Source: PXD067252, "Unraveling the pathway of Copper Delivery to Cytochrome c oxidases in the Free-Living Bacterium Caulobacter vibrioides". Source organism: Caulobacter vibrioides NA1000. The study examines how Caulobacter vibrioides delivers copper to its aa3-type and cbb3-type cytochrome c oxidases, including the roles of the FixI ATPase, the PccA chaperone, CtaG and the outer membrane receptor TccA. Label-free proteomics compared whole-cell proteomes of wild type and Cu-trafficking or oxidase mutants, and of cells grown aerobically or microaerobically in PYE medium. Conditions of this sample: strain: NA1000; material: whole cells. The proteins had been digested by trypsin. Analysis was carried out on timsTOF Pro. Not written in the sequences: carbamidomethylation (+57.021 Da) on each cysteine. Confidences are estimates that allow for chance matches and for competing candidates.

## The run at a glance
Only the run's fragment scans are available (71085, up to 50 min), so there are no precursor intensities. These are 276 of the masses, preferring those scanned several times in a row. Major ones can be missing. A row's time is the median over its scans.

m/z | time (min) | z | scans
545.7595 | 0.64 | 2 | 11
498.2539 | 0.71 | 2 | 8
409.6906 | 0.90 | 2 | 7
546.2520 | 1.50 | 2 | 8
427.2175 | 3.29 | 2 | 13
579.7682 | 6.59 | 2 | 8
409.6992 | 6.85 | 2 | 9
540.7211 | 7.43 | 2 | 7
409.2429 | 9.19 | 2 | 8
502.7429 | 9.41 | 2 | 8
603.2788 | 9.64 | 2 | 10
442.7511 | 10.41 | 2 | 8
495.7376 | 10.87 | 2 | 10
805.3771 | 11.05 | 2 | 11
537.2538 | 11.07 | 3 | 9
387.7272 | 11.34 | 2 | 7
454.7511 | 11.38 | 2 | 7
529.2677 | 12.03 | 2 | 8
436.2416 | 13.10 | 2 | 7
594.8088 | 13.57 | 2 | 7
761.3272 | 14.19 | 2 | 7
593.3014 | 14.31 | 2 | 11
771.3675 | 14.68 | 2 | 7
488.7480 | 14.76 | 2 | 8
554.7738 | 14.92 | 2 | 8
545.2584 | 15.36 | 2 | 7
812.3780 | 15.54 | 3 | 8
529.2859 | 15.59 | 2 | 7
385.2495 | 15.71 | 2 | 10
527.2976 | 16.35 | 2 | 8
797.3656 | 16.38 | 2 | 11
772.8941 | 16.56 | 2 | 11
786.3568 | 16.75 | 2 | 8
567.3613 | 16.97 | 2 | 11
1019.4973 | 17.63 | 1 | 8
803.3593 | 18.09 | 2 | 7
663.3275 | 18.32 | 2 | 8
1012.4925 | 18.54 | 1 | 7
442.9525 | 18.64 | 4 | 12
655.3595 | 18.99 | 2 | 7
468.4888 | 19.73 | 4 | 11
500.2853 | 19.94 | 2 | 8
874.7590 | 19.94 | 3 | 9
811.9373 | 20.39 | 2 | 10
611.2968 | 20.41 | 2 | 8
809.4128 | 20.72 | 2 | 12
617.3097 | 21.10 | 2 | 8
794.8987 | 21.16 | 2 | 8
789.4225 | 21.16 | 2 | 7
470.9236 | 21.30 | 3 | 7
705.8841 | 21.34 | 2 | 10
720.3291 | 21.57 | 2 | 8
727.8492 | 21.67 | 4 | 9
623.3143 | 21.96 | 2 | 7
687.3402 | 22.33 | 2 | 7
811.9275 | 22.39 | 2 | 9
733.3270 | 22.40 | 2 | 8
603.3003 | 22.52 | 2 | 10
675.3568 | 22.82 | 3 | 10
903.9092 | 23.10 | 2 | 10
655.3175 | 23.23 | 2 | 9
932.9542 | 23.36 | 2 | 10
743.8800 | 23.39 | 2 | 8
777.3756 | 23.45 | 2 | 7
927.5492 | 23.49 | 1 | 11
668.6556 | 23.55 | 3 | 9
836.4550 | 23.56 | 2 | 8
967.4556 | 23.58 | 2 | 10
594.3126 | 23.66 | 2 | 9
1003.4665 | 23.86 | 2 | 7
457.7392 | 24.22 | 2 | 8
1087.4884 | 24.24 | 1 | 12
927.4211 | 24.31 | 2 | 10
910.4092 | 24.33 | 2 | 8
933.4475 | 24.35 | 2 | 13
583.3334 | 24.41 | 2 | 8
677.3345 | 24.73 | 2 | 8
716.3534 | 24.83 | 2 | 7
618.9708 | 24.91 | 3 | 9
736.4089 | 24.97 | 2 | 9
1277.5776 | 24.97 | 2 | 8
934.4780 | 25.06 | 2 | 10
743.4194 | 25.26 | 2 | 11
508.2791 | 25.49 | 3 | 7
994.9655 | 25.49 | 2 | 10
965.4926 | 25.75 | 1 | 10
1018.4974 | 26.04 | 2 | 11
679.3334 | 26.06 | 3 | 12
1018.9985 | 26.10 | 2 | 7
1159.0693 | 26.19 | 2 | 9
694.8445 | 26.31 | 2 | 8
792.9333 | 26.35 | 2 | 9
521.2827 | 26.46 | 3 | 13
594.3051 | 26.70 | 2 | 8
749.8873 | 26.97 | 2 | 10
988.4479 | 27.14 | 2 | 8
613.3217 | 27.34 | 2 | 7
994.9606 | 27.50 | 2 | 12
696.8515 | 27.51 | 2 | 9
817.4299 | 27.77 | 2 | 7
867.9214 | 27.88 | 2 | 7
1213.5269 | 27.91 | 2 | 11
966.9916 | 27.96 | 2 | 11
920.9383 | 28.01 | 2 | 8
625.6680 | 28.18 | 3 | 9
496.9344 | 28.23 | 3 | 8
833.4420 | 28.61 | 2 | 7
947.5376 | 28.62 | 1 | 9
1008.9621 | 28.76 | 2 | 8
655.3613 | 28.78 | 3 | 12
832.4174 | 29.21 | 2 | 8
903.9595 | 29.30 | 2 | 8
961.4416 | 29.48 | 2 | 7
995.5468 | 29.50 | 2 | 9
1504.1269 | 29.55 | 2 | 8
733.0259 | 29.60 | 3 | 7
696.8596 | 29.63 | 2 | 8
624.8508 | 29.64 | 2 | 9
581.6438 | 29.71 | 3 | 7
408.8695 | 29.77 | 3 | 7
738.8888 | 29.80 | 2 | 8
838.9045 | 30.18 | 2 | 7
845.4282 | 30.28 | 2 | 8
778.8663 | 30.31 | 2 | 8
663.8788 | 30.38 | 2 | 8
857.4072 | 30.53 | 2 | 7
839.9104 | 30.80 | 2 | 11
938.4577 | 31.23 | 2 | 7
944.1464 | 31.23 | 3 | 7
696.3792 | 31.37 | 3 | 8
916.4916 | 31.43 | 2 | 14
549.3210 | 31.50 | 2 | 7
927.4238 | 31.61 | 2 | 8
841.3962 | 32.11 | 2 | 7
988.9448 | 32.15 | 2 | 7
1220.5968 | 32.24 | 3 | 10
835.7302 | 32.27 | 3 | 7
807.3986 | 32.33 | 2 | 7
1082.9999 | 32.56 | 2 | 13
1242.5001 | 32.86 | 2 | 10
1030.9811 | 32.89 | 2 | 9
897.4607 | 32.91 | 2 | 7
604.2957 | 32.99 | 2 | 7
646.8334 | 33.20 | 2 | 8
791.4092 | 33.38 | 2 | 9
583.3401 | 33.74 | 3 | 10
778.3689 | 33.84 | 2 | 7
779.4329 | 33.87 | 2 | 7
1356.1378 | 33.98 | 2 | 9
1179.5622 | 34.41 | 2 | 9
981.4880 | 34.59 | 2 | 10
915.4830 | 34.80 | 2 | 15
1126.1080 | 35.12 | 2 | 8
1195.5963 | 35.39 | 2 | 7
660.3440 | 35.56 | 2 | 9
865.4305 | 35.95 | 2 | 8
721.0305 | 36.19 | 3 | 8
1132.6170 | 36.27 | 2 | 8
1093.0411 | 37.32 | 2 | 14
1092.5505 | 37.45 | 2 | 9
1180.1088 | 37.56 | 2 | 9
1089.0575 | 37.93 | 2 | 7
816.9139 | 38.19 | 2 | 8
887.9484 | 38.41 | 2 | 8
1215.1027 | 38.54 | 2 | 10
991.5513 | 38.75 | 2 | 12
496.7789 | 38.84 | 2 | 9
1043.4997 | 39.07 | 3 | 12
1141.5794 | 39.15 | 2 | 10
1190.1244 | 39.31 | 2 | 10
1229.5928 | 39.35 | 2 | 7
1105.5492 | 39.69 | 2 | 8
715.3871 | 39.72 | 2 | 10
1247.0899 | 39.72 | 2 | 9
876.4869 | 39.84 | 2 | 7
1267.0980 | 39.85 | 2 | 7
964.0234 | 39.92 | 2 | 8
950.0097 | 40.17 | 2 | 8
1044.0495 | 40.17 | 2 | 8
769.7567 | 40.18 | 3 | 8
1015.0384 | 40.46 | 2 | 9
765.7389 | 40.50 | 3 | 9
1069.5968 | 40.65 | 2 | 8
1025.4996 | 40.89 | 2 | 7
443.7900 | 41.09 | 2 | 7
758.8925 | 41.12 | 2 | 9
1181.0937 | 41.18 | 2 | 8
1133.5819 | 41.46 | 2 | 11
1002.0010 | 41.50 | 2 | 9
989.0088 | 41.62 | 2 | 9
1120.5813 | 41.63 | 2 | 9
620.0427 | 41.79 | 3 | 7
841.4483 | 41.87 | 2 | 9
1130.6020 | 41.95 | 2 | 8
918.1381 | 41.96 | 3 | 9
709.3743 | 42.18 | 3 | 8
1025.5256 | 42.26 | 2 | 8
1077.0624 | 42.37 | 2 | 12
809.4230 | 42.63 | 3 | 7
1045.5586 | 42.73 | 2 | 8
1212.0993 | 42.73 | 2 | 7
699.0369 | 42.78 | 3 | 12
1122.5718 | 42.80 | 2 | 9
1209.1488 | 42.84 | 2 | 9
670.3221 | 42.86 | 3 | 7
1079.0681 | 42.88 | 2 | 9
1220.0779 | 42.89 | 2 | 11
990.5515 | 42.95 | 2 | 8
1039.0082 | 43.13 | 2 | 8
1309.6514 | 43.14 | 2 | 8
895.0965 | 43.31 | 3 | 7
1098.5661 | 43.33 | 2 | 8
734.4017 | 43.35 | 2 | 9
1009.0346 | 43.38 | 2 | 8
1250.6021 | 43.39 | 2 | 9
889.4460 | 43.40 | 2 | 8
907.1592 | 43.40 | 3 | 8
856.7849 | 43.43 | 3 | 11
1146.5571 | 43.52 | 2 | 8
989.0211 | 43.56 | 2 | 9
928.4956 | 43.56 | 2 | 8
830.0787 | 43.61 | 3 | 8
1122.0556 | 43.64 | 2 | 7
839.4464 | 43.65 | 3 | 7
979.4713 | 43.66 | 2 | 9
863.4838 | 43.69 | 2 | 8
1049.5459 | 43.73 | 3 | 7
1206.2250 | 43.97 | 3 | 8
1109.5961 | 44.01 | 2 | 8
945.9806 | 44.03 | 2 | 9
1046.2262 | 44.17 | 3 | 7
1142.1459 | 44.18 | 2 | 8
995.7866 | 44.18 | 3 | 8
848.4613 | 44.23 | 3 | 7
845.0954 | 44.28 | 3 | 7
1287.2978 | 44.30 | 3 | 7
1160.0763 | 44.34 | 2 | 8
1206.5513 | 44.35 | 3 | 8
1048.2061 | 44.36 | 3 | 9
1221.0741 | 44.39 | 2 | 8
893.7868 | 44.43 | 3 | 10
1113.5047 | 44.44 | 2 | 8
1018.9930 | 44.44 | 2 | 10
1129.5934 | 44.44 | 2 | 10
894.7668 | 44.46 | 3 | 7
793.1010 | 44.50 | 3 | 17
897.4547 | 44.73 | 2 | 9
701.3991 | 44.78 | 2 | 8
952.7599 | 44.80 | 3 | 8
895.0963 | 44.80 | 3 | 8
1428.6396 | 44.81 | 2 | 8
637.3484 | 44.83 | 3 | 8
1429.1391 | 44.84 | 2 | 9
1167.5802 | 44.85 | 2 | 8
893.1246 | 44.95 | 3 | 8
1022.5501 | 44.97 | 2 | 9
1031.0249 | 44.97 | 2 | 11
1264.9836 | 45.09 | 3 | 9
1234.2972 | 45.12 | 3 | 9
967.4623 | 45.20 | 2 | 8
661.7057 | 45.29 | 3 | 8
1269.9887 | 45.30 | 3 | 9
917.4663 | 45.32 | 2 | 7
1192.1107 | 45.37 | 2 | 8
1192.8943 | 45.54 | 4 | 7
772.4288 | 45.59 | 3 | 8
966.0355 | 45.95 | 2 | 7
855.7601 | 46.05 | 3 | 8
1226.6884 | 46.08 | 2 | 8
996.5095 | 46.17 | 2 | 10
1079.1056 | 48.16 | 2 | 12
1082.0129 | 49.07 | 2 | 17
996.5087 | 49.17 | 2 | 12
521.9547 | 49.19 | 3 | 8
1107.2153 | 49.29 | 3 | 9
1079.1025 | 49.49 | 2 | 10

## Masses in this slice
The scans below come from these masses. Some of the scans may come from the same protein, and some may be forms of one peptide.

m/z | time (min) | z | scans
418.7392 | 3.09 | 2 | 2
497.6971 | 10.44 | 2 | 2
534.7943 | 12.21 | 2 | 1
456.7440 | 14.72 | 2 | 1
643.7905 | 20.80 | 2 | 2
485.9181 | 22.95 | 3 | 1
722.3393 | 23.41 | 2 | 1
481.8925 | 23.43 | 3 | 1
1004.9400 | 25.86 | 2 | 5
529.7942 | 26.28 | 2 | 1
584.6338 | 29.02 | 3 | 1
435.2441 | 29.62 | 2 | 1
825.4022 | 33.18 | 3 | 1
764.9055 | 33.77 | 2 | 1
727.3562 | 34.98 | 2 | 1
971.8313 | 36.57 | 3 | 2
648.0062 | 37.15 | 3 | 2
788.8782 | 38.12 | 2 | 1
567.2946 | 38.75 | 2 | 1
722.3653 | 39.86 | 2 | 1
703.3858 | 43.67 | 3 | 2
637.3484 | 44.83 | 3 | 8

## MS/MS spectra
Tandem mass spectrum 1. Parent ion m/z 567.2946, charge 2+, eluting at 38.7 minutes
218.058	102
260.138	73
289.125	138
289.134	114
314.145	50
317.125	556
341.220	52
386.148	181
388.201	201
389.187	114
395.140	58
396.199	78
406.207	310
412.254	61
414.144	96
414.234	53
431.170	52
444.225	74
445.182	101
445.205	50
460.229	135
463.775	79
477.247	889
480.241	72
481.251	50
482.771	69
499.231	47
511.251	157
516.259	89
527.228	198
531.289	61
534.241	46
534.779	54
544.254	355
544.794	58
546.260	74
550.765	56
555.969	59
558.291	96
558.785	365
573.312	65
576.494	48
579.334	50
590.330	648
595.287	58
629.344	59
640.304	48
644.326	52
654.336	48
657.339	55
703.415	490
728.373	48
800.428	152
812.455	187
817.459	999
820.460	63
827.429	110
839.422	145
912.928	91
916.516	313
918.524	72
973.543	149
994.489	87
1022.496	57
ID: CGVNLLAQMK
Chance of being right: 0.99
From: Endoribonuclease L-PSP (CCNA_02241, A0A0H3CA66)
Fragment matches:
mz,ion
406.207,y3+
477.247,y4+
590.330,y5+
703.415,y6+
817.459,y7+
916.516,y8+
973.543,y9+
218.058,b2+
317.125,b3+
431.170,b4+
544.254,b5+
657.339,b6+
728.373,b7+
388.201,y3-H2O+
389.187,y3-NH3+
460.229,y4-NH3+
573.312,y5-NH3+
800.428,y7-NH3+
414.144,b4-NH3+
527.228,b5-NH3+
640.304,b6-NH3+
289.134,a3+
516.259,a5+
629.344,a6+
558.291,prec-H2O++
558.785,prec-NH3++
412.254,internal NLLA
444.225,internal LAQM

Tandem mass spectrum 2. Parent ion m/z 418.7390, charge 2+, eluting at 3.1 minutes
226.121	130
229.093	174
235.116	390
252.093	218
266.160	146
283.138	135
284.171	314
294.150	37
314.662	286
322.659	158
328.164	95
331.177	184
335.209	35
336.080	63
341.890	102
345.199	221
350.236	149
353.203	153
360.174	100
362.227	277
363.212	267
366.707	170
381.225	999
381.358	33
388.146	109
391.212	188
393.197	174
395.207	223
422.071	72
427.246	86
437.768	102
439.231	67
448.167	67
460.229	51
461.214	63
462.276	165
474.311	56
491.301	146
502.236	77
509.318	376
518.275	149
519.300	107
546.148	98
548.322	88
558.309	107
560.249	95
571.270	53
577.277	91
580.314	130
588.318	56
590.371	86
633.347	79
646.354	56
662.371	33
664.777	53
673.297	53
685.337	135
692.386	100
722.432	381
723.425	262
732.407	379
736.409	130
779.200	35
ID: NNVKPHK
Chance of being right: 0.98
From: Sulfite reductase, beta subunit (cysI, A0A0H3C5T3)
Fragment matches:
mz,ion
284.171,y2+
381.225,y3+
509.318,y4+
722.432,y6+
229.093,b2+
328.164,b3+
266.160,y2-H2O+
363.212,y3-H2O+
353.203,y6-NH3++
439.231,b4-NH3+

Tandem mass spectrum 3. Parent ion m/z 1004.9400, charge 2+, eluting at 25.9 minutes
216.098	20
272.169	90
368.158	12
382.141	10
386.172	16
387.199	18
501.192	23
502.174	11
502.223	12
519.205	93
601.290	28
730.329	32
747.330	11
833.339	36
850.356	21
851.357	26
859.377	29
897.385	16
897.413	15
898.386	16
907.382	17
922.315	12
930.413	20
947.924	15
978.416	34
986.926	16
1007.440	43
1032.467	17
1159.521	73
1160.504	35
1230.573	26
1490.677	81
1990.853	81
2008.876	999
ID: NTTSDPYAGATAEEVDDPR
Chance of being right: 0.99
From: Sulfite reductase, beta subunit (cysI, A0A0H3C5T3)
Fragment matches:
mz,ion
272.169,y2+
387.199,y3+
502.223,y4+
601.290,y5+
730.329,y6+
859.377,y7+
930.413,y8+
1159.521,y11+
1230.573,y12+
1490.677,y14+
897.385,y17++
947.924,y18++
216.098,b2+
519.205,b5+
850.356,b8+
907.382,b9+
978.416,b10+
386.172,b4-H2O+
501.192,b5-H2O+
502.174,b5-NH3+
833.339,b8-NH3+
2008.876,prec+

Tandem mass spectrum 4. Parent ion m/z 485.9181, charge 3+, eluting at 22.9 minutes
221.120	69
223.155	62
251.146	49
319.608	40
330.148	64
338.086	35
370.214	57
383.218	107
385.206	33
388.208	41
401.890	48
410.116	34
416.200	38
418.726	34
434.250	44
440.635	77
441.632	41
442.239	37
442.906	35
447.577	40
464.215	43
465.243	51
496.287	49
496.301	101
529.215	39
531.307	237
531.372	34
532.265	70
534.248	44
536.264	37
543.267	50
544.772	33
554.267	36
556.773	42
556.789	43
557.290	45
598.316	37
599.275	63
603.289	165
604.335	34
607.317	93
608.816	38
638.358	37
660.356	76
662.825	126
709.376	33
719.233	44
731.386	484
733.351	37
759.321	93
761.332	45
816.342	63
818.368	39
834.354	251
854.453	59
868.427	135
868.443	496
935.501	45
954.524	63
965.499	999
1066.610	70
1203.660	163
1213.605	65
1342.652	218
ID: IETFPHAEPMRK
Chance of being right: 0.99
From: Exopolyphosphatase GppA (CCNA_01686, A0A0H3C8J7)
Fragment matches:
mz,ion
434.250,y3+
531.307,y4+
660.356,y5+
731.386,y6+
868.443,y7+
965.499,y8+
556.789,y9++
1213.605,y10+
607.317,y10++
1342.652,y11+
598.316,y10-H2O++
662.825,y11-H2O++
557.290,y9++ isotope
Apparently also in the isolation window: LHHLVDDKIHAR (3+), giving y3+ 383.218, b3+ 388.208, y4+ 496.301, y10+ 1203.660

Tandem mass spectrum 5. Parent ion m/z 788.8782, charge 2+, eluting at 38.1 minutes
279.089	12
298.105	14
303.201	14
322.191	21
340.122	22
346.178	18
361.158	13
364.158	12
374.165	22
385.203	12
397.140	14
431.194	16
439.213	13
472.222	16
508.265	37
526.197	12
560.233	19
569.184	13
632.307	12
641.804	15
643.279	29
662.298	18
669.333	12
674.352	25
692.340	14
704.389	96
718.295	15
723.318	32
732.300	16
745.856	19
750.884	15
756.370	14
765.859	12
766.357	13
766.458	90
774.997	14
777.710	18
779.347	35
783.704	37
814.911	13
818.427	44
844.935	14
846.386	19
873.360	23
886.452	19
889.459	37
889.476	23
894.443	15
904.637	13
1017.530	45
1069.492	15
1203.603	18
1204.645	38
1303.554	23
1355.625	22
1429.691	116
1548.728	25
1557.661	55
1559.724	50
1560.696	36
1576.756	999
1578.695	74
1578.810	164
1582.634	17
ID: FPEGEQANPVWFR
Chance of being right: 0.99
From: Exopolyphosphatase GppA (CCNA_01686, A0A0H3C8J7)
Fragment matches:
mz,ion
322.191,y2+
508.265,y3+
704.389,y5+
818.427,y6+
889.476,y7+
1017.530,y8+
1203.603,y10+
1429.691,y12+
374.165,b3+
431.194,b4+
560.233,b5+
873.360,b8+
1069.492,b10+
346.178,a3+
1576.756,prec+

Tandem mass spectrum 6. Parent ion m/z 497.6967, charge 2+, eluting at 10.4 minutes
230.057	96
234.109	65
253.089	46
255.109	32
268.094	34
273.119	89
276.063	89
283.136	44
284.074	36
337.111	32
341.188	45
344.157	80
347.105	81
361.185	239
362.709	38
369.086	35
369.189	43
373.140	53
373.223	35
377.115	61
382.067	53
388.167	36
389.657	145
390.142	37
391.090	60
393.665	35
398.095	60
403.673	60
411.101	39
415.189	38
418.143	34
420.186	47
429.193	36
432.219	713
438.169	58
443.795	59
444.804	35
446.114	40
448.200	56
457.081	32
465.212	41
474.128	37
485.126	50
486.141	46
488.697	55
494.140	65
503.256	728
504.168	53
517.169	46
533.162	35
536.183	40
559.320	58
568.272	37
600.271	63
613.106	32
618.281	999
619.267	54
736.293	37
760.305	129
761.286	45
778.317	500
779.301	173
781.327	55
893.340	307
ID: TDCDAAADR
Chance of being right: 0.99
From: Exopolyphosphatase GppA (CCNA_01686, A0A0H3C8J7)
Fragment matches:
mz,ion
361.185,y3+
432.219,y4+
503.256,y5+
618.281,y6+
778.317,y7+
389.657,y7++
893.340,y8+
377.115,b3+
273.119,y2-NH3+
344.157,y3-NH3+
415.189,y4-NH3+
600.271,y6-H2O+
760.305,y7-H2O+
761.286,y7-NH3+
438.169,y8-H2O++
474.128,b4-H2O+
488.697,prec-H2O++
276.063,internal DC
391.090,internal DCD

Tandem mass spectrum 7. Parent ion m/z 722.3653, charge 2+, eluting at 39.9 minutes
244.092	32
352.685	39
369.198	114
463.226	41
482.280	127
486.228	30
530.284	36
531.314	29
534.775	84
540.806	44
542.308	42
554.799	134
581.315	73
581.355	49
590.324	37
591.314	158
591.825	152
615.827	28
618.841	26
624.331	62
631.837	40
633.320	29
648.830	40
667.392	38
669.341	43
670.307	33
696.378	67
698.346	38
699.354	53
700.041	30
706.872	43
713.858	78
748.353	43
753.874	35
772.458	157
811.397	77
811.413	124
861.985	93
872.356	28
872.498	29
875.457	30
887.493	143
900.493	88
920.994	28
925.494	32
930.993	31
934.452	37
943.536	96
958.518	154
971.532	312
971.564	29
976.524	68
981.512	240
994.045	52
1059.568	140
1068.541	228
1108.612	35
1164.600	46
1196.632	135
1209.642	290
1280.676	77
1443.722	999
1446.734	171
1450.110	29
ID: FDISGLDDVIHGR
Chance of being right: 0.99
From: MarR/EmrR family transcriptional regulator (CCNA_02289, A0A0H3CBP9)
Fragment matches:
mz,ion
369.198,y3+
482.280,y4+
581.355,y5+
696.378,y6+
811.413,y7+
981.512,y9+
1068.541,y10+
534.775,y10++
591.314,y11++
648.830,y12++
463.226,b4+
633.320,b6+
748.353,b7+
1164.600,y11-NH3+
713.858,prec-NH3++
1443.722,prec+
Apparently also in the isolation window: APIRDLFSAHTADQLIEAAK (3+), giving y5+ 531.314, y7+ 772.458, b8+ 900.493, y9+ 958.518, b9+ 971.532, y10+ 1059.568, y11+ 1196.632, b11+ 1209.642, b12+ 1280.676

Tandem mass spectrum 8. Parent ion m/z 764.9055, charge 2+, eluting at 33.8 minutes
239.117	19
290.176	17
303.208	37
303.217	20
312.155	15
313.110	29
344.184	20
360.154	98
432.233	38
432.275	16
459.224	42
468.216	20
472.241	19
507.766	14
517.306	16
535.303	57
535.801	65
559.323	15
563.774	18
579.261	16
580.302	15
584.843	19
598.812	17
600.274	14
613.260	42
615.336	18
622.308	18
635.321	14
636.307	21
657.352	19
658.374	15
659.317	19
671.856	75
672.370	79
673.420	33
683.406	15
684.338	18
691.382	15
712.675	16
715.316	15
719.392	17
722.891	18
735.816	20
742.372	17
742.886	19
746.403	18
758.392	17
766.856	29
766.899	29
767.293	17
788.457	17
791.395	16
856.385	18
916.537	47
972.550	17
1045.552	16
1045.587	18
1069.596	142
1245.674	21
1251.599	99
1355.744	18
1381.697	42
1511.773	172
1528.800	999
ID: WPEAEKDLQTALK
Chance of being right: 0.90
From: Tetratricopeptide repeat family protein (CCNA_01396, A0A0H3C996)
Fragment matches:
mz,ion
432.275,y4+
673.420,y6+
788.457,y7+
916.537,y8+
1045.587,y9+
1245.674,y11+
671.856,y12++
613.260,b5+
856.385,b7+
635.321,b11++
1251.599,b11-H2O+
1528.800,prec+

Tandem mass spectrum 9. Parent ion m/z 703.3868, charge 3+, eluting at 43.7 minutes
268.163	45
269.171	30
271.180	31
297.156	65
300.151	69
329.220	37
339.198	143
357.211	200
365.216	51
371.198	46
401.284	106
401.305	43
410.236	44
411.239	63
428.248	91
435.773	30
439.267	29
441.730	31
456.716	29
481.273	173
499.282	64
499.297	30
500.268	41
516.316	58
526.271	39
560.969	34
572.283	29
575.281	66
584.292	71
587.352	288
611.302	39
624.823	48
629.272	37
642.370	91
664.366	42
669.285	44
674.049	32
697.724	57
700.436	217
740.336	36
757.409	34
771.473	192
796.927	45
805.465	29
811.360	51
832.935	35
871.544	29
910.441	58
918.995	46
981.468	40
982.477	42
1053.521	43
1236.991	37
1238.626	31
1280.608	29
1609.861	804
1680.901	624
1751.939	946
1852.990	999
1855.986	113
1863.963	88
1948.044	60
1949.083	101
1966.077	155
ID: AALTAAPNDRDAAVALADLLR
Chance of being right: 0.99
From: Tetratricopeptide repeat family protein (CCNA_01396, A0A0H3C996)
Fragment matches:
mz,ion
401.284,y3+
516.316,y4+
587.352,y5+
700.436,y6+
771.473,y7+
435.773,y8++
642.370,y12++
1609.861,y15+
1680.901,y16+
1751.939,y17+
1852.990,y18+
1966.077,y19+
357.211,b4+
428.248,b5+
499.282,b6+
584.292,b12++
1238.626,b13+
796.927,b17++
271.180,y2-NH3+
1948.044,y19-H2O+
339.198,b4-H2O+
410.236,b5-H2O+
481.273,b6-H2O+
575.281,b12-H2O++
611.302,b13-NH3++
329.220,a4+
697.724,prec-NH3+++

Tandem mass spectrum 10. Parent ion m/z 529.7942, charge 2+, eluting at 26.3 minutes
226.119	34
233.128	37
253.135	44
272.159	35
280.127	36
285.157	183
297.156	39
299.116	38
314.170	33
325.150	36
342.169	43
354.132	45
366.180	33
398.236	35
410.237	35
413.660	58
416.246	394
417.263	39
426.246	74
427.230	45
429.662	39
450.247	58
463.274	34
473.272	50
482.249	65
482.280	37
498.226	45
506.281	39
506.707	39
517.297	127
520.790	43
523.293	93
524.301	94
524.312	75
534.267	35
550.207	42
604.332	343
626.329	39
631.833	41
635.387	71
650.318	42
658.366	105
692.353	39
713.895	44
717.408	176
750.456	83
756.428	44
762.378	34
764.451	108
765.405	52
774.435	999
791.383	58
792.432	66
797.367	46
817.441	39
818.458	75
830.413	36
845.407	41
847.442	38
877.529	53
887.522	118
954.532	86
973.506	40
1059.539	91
ID: NGLGLSTPATK
Chance of being right: 0.99
From: Tetratricopeptide repeat family protein (CCNA_01396, A0A0H3C996)
Fragment matches:
mz,ion
416.246,y4+
517.297,y5+
604.332,y6+
717.408,y7+
774.435,y8+
887.522,y9+
285.157,b3+
398.236,y4-H2O+
756.428,y8-H2O+
325.150,b4-NH3+
520.790,prec-H2O++

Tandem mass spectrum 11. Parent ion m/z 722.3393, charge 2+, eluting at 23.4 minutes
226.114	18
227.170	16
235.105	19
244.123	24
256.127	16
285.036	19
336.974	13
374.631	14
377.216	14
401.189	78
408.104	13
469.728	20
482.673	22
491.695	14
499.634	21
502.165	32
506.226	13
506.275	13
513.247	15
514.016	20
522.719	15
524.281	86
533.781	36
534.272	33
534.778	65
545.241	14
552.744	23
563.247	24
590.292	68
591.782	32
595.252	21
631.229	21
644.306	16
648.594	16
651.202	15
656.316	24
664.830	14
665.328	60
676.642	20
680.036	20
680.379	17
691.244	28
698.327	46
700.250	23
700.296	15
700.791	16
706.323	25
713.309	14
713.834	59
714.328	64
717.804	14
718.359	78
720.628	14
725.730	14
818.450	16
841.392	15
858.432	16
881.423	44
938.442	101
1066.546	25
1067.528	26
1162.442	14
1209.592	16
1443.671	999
ID: DFDKGYGHFTTR
Chance of being right: 0.99
From: Sulfite reductase, beta subunit (cysI, A0A0H3C5T3)
Fragment matches:
mz,ion
377.216,y3+
524.281,y4+
718.359,y6+
881.423,y7+
938.442,y8+
469.728,y8++
1066.546,y9+
533.781,y9++
664.830,y11++
506.226,b4+
563.247,b5+
506.275,y4-H2O+
644.306,y5-NH3+
656.316,y11-NH3++
545.241,b5-H2O+
235.105,a2+
713.834,prec-NH3++
1443.671,prec+

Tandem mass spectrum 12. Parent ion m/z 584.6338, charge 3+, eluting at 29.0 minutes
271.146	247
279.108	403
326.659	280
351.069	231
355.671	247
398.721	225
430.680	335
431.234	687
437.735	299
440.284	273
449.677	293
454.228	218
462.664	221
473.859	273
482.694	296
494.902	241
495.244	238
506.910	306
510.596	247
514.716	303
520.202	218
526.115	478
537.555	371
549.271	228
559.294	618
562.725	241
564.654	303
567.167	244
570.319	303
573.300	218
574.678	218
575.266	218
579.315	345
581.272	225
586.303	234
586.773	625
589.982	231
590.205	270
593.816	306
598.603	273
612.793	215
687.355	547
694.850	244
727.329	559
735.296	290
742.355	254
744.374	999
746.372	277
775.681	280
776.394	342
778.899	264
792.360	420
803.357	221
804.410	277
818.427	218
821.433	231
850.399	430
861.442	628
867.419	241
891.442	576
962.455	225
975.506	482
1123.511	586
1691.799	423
ID: NDKLVQYFGQQGQAR
Chance of being right: 0.90
From: Tetratricopeptide repeat family protein (CCNA_01396, A0A0H3C996)
Fragment matches:
mz,ion
431.234,y4+
559.294,y5+
687.355,y6+
744.374,y7+
891.442,y8+
570.319,b5+
861.442,b7+
454.228,b4-NH3+

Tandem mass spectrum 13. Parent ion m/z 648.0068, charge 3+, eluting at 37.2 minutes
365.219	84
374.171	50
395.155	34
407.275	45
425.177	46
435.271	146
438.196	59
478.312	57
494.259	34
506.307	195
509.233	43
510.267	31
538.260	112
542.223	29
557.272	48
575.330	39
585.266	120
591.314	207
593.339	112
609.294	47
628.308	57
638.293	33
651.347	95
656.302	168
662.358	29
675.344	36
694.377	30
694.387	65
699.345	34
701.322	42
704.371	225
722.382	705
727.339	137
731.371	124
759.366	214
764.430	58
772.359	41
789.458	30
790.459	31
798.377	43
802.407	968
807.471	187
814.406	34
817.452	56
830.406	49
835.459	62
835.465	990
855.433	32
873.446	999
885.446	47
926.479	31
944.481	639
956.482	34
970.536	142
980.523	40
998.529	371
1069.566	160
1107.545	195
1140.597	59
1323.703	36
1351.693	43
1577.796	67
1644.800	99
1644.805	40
ID: not identified

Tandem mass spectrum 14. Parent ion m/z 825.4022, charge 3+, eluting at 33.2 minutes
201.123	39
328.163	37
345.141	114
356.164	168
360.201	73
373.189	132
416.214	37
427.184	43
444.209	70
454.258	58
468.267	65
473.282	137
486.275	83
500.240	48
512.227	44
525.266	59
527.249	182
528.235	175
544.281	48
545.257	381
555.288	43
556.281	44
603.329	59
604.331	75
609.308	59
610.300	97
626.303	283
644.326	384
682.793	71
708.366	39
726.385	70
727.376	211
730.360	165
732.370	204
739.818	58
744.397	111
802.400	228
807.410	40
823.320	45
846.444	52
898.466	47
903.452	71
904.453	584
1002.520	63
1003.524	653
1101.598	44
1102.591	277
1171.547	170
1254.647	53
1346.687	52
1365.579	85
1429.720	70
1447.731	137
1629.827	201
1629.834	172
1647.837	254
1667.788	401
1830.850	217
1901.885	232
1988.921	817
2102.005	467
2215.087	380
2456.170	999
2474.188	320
ID: QMLLSAYPQRDPETNFEHAAR
Chance of being right: 0.99
From: NAD(P)H:FMN oxidoreductase family protein (CCNA_01516, A0A0H3C7J6)
Fragment matches:
mz,ion
730.360,y6+
1171.547,y10+
1667.788,y14+
1830.850,y15+
1901.885,y16+
1988.921,y17+
2102.005,y18+
2215.087,y19+
373.189,b3+
486.275,b4+
807.410,b7+
904.453,b8+
356.164,b3-NH3+
468.267,b4-H2O+
556.281,b5-NH3+
2474.188,prec+
345.141,internal ETN

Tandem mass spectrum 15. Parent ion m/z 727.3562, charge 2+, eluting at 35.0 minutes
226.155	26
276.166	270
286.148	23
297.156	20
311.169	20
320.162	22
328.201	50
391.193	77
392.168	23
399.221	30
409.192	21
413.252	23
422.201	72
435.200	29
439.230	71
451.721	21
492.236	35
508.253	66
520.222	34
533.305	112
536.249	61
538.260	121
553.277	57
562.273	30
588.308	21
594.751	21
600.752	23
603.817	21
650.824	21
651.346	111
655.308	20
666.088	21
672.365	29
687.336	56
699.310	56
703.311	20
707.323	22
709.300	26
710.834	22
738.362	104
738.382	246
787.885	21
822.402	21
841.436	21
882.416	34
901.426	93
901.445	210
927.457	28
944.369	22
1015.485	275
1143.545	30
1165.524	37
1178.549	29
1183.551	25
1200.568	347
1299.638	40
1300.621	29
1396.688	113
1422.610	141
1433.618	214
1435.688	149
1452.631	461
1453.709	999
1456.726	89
ID: GPVGQNYSLFDTR
Chance of being right: 0.99
From: Tetratricopeptide repeat family protein (CCNA_01396, A0A0H3C996)
Fragment matches:
mz,ion
276.166,y2+
391.193,y3+
538.260,y4+
651.346,y5+
738.382,y6+
901.445,y7+
1015.485,y8+
508.253,y8++
1143.545,y9+
1200.568,y10+
1299.638,y11+
1396.688,y12+
311.169,b4+
439.230,b5+
553.277,b6+
1178.549,b11+
1183.551,y10-NH3+
422.201,b5-NH3+
536.249,b6-NH3+
699.310,b7-NH3+
226.155,a3+
1453.709,prec+

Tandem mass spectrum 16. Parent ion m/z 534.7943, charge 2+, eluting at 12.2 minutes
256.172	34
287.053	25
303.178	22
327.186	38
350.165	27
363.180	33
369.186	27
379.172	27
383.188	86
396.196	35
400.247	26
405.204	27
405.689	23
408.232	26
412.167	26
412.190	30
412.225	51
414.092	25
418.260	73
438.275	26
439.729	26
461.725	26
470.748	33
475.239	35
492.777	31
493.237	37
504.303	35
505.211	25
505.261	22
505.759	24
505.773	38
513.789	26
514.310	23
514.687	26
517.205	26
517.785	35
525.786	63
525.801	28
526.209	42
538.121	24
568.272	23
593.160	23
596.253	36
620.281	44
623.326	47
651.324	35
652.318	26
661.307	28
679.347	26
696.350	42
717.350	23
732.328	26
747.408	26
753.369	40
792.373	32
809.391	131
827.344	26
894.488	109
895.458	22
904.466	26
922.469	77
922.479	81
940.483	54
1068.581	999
ID: RVHEETGLK
Chance of being right: 0.98
From: Exopolyphosphatase GppA (CCNA_01686, A0A0H3C8J7)
Fragment matches:
mz,ion
418.260,y4+
256.172,b2+
651.324,b5+
809.391,b7+
405.204,b7++
922.469,b8+
895.458,y8-NH3+
505.261,b4-NH3+
792.373,b7-NH3+
396.196,b7-H2O++
904.466,b8-H2O+
623.326,a5+
525.786,prec-H2O++
1068.581,prec+

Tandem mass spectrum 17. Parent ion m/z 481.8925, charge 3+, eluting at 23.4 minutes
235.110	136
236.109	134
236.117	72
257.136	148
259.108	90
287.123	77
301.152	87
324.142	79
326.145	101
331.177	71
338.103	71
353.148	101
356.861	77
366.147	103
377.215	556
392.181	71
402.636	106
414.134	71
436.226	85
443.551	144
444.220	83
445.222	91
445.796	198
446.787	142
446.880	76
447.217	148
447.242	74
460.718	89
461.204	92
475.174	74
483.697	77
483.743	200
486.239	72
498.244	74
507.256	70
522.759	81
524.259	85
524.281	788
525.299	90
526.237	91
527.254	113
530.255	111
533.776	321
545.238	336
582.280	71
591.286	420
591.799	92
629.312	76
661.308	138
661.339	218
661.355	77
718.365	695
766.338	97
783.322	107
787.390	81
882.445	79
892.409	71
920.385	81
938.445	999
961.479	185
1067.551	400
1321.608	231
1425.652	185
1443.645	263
Same neutral mass as scan 11, in a different charge state and at about the same time. Recurring here: that scan's y3+, y4+, y6+, y8+ and y9++.
ID: DFDKGYGHFTTR
Chance of being right: 0.99
From: Sulfite reductase, beta subunit (cysI, A0A0H3C5T3)
Fragment matches:
mz,ion
377.215,y3+
524.281,y4+
661.339,y5+
331.177,y5++
718.365,y6+
938.445,y8+
533.776,y9++
591.286,y10++
443.551,y11+++
783.322,b7+
920.385,b8+
507.256,y4-NH3+
460.718,y8-H2O++
582.280,y10-H2O++
545.238,b5-H2O+
235.110,a2+
301.152,internal DKG

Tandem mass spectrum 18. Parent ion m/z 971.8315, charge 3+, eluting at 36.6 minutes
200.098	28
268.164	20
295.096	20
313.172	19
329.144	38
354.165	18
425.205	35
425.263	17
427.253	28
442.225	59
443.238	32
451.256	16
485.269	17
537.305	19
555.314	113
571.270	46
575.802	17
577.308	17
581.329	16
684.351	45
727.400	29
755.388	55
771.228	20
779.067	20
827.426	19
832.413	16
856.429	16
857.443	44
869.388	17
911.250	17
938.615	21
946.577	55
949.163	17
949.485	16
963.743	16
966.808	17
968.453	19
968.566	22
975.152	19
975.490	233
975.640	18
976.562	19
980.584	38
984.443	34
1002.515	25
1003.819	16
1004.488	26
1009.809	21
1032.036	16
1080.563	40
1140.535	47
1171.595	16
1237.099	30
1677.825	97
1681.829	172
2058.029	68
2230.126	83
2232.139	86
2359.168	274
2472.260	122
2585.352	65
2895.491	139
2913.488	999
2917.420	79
ID: AQELIEATPGAVMPQQVENSANPLIHR
Chance of being right: 0.40
Fragment matches:
mz,ion
425.263,y3+
575.802,y10++
2058.029,y19+
2230.126,y21+
2359.168,y22+
2472.260,y23+
2585.352,y24+
200.098,b2+
329.144,b3+
442.225,b4+
555.314,b5+
684.351,b6+
755.388,b7+
856.429,b8+
1171.595,y22-NH3++
425.205,b4-NH3+
537.305,b5-H2O+
2913.488,prec+
427.253,internal LIEA

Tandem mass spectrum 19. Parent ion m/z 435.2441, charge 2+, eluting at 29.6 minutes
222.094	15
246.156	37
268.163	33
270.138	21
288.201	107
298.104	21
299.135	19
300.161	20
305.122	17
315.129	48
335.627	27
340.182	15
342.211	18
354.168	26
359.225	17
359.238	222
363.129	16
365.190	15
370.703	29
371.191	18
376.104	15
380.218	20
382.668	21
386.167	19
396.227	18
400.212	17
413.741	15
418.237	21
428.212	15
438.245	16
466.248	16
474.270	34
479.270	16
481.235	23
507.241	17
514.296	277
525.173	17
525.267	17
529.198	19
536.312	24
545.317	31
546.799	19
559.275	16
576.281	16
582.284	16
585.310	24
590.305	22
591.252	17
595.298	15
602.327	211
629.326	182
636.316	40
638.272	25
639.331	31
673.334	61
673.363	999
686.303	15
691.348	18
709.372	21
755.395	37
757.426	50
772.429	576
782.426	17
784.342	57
ID: PVAQDIAR
Chance of being right: 0.99
From: Sulfite reductase, beta subunit (cysI, A0A0H3C5T3)
Fragment matches:
mz,ion
246.156,y2+
359.238,y3+
474.270,y4+
602.327,y5+
673.363,y6+
772.429,y7+
268.163,b3+
396.227,b4+
342.211,y3-NH3+
585.310,y5-NH3+
755.395,y7-NH3+
315.129,internal AQD
428.212,internal AQDI

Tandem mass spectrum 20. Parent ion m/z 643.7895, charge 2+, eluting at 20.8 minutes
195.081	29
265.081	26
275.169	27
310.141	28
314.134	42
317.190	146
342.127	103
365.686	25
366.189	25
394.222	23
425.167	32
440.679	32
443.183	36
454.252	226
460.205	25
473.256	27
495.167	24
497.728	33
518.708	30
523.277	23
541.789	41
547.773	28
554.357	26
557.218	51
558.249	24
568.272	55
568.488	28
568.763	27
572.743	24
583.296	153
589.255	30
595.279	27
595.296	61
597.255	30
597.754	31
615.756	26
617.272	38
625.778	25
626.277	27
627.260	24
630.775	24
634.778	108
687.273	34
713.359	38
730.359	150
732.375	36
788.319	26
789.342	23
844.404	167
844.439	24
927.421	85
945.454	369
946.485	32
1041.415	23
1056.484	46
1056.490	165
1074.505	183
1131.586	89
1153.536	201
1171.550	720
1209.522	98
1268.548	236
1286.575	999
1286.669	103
ID: DPETNFEHAAR
Chance of being right: 0.99
From: NAD(P)H:FMN oxidoreductase family protein (CCNA_01516, A0A0H3C7J6)
Fragment matches:
mz,ion
317.190,y3+
454.252,y4+
583.296,y5+
730.359,y6+
365.686,y6++
844.404,y7+
945.454,y8+
1074.505,y9+
1171.550,y10+
342.127,b3+
443.183,b4+
557.218,b5+
1041.415,b9+
1056.484,y9-H2O+
1153.536,y10-H2O+
425.167,b4-H2O+
687.273,b6-NH3+
314.134,a3+
634.778,prec-H2O++
1286.575,prec+

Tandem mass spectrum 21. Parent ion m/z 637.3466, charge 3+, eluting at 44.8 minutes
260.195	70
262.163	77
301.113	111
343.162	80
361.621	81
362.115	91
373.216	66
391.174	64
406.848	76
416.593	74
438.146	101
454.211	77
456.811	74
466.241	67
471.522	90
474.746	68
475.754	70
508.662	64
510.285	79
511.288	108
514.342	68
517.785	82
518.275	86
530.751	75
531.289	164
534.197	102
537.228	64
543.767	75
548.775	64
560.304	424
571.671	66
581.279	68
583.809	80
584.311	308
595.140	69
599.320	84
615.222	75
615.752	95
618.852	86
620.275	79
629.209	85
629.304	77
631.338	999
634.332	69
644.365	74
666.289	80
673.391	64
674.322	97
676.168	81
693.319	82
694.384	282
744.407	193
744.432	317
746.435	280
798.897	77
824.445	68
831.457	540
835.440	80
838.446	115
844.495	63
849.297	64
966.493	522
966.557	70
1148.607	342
ID: SGSLVHISGQISIAADGGIK
Chance of being right: 0.90
From: Endoribonuclease L-PSP (CCNA_02241, A0A0H3CA66)
Fragment matches:
mz,ion
260.195,y2+
560.304,y6+
631.338,y7+
744.432,y8+
831.457,y9+
694.384,b7+
838.446,b9+
966.493,b10+
583.809,b12++
474.746,b10-H2O++
531.289,b11-H2O++
1148.607,b12-H2O+
301.113,internal ADGG
343.162,internal DGGI

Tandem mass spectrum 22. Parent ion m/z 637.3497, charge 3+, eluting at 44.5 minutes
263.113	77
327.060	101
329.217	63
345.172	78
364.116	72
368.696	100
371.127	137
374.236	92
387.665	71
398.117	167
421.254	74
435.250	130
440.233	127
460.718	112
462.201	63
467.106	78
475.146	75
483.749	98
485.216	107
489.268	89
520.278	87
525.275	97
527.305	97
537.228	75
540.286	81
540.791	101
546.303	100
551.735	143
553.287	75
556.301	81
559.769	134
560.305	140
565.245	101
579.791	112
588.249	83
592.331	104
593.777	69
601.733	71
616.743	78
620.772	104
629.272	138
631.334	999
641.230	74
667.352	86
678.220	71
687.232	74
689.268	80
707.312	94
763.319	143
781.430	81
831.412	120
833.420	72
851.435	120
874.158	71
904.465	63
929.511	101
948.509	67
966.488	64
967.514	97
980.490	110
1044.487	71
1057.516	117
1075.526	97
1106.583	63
The same precursor as scan 21 and at about the same time. Recurring here: scan 21's b10+, y6+ and y7+.
ID: SGSLVHISGQISIAADGGIK
Chance of being right: 0.90
From: Endoribonuclease L-PSP (CCNA_02241, A0A0H3CA66)
Fragment matches:
mz,ion
374.236,y4+
489.268,y5+
560.305,y6+
631.334,y7+
345.172,b4+
781.430,b8+
966.488,b10+
483.749,b10++
540.286,b11++
556.301,y12-H2O++
667.352,b14-NH3++
540.791,b11++ isotope

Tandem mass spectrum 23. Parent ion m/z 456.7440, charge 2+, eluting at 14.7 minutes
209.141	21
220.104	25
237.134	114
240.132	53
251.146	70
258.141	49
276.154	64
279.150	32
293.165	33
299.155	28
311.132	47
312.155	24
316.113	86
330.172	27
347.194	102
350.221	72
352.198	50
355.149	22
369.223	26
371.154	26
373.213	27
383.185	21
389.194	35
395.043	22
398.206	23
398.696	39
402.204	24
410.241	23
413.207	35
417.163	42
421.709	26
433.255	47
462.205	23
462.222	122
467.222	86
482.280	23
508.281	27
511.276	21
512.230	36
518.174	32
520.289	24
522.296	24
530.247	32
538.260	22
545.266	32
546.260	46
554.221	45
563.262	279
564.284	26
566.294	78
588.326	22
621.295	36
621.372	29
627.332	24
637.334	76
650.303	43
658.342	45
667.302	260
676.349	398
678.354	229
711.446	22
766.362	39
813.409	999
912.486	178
ID: VHEETGLK
Chance of being right: 0.65
From: Exopolyphosphatase GppA (CCNA_01686, A0A0H3C8J7), if the peptide is right
Fragment matches:
mz,ion
676.349,y6+
813.409,y7+
237.134,b2+
766.362,b7+
658.342,y6-H2O+
330.172,y6-NH3++
398.206,y7-H2O++
398.696,y7-NH3++
209.141,a2+
417.163,internal EETG

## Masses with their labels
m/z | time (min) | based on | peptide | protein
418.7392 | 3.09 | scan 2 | NNVKPHK | cysI
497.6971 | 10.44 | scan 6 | TDCDAAADR | Exopolyphosphatase GppA (A0A0H3C8J7)
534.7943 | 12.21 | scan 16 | RVHEETGLK | Exopolyphosphatase GppA (A0A0H3C8J7)
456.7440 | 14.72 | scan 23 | VHEETGLK (uncertain) | Exopolyphosphatase GppA (A0A0H3C8J7), if the peptide is right
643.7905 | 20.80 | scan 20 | DPETNFEHAAR | NAD(P)H:FMN oxidoreductase family protein (A0A0H3C7J6)
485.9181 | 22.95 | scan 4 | IETFPHAEPMRK | Exopolyphosphatase GppA (A0A0H3C8J7)
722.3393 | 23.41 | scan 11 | DFDKGYGHFTTR | cysI
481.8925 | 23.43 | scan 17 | DFDKGYGHFTTR | cysI
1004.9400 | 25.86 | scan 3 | NTTSDPYAGATAEEVDDPR | cysI
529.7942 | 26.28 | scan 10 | NGLGLSTPATK | Tetratricopeptide repeat family protein (A0A0H3C996)
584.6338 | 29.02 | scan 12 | NDKLVQYFGQQGQAR | Tetratricopeptide repeat family protein (A0A0H3C996)
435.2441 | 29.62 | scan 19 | PVAQDIAR | cysI
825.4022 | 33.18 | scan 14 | QMLLSAYPQRDPETNFEHAAR | NAD(P)H:FMN oxidoreductase family protein (A0A0H3C7J6)
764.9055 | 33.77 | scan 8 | WPEAEKDLQTALK | Tetratricopeptide repeat family protein (A0A0H3C996)
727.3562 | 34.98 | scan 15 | GPVGQNYSLFDTR | Tetratricopeptide repeat family protein (A0A0H3C996)
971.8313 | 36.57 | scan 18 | AQELIEATPGAVMPQQVENSANPLIHR (only a guess) | -
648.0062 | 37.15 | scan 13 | no label | -
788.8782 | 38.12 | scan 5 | FPEGEQANPVWFR | Exopolyphosphatase GppA (A0A0H3C8J7)
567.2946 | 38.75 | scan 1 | CGVNLLAQMK | Endoribonuclease L-PSP (A0A0H3CA66)
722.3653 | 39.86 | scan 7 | FDISGLDDVIHGR | MarR/EmrR family transcriptional regulator (A0A0H3CBP9)
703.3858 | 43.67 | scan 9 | AALTAAPNDRDAAVALADLLR | Tetratricopeptide repeat family protein (A0A0H3C996)
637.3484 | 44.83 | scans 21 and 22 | SGSLVHISGQISIAADGGIK | Endoribonuclease L-PSP (A0A0H3CA66)

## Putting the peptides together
- Scans 1, 21 and 22: 2 peptides of Endoribonuclease L-PSP (CCNA_02241, A0A0H3CA66). These scans cover residues 33-52 and 71-80 of its 155 residues.
- Scans 2, 3, 11, 17 and 19: 4 peptides of Sulfite reductase, beta subunit (cysI, A0A0H3C5T3). These scans cover residues 77-88, 125-143, 324-330 and 430-437 of its 552 residues.
- Scans 4, 5, 6 and 16: 4 peptides of Exopolyphosphatase GppA (CCNA_01686, A0A0H3C8J7). These scans cover residues 116-124, 205-217, 227-238 and 280-288 of its 368 residues. Scan 23 may belong here too.
- Scans 8, 9, 10, 12 and 15: 5 peptides of Tetratricopeptide repeat family protein (CCNA_01396, A0A0H3C996). These scans cover residues 30-42, 174-188, 367-387, 428-440 and 560-570 of its 576 residues.
- Scans 14 and 20: 2 peptides of NAD(P)H:FMN oxidoreductase family protein (CCNA_01516, A0A0H3C7J6). These scans cover residues 112-132 of its 210 residues.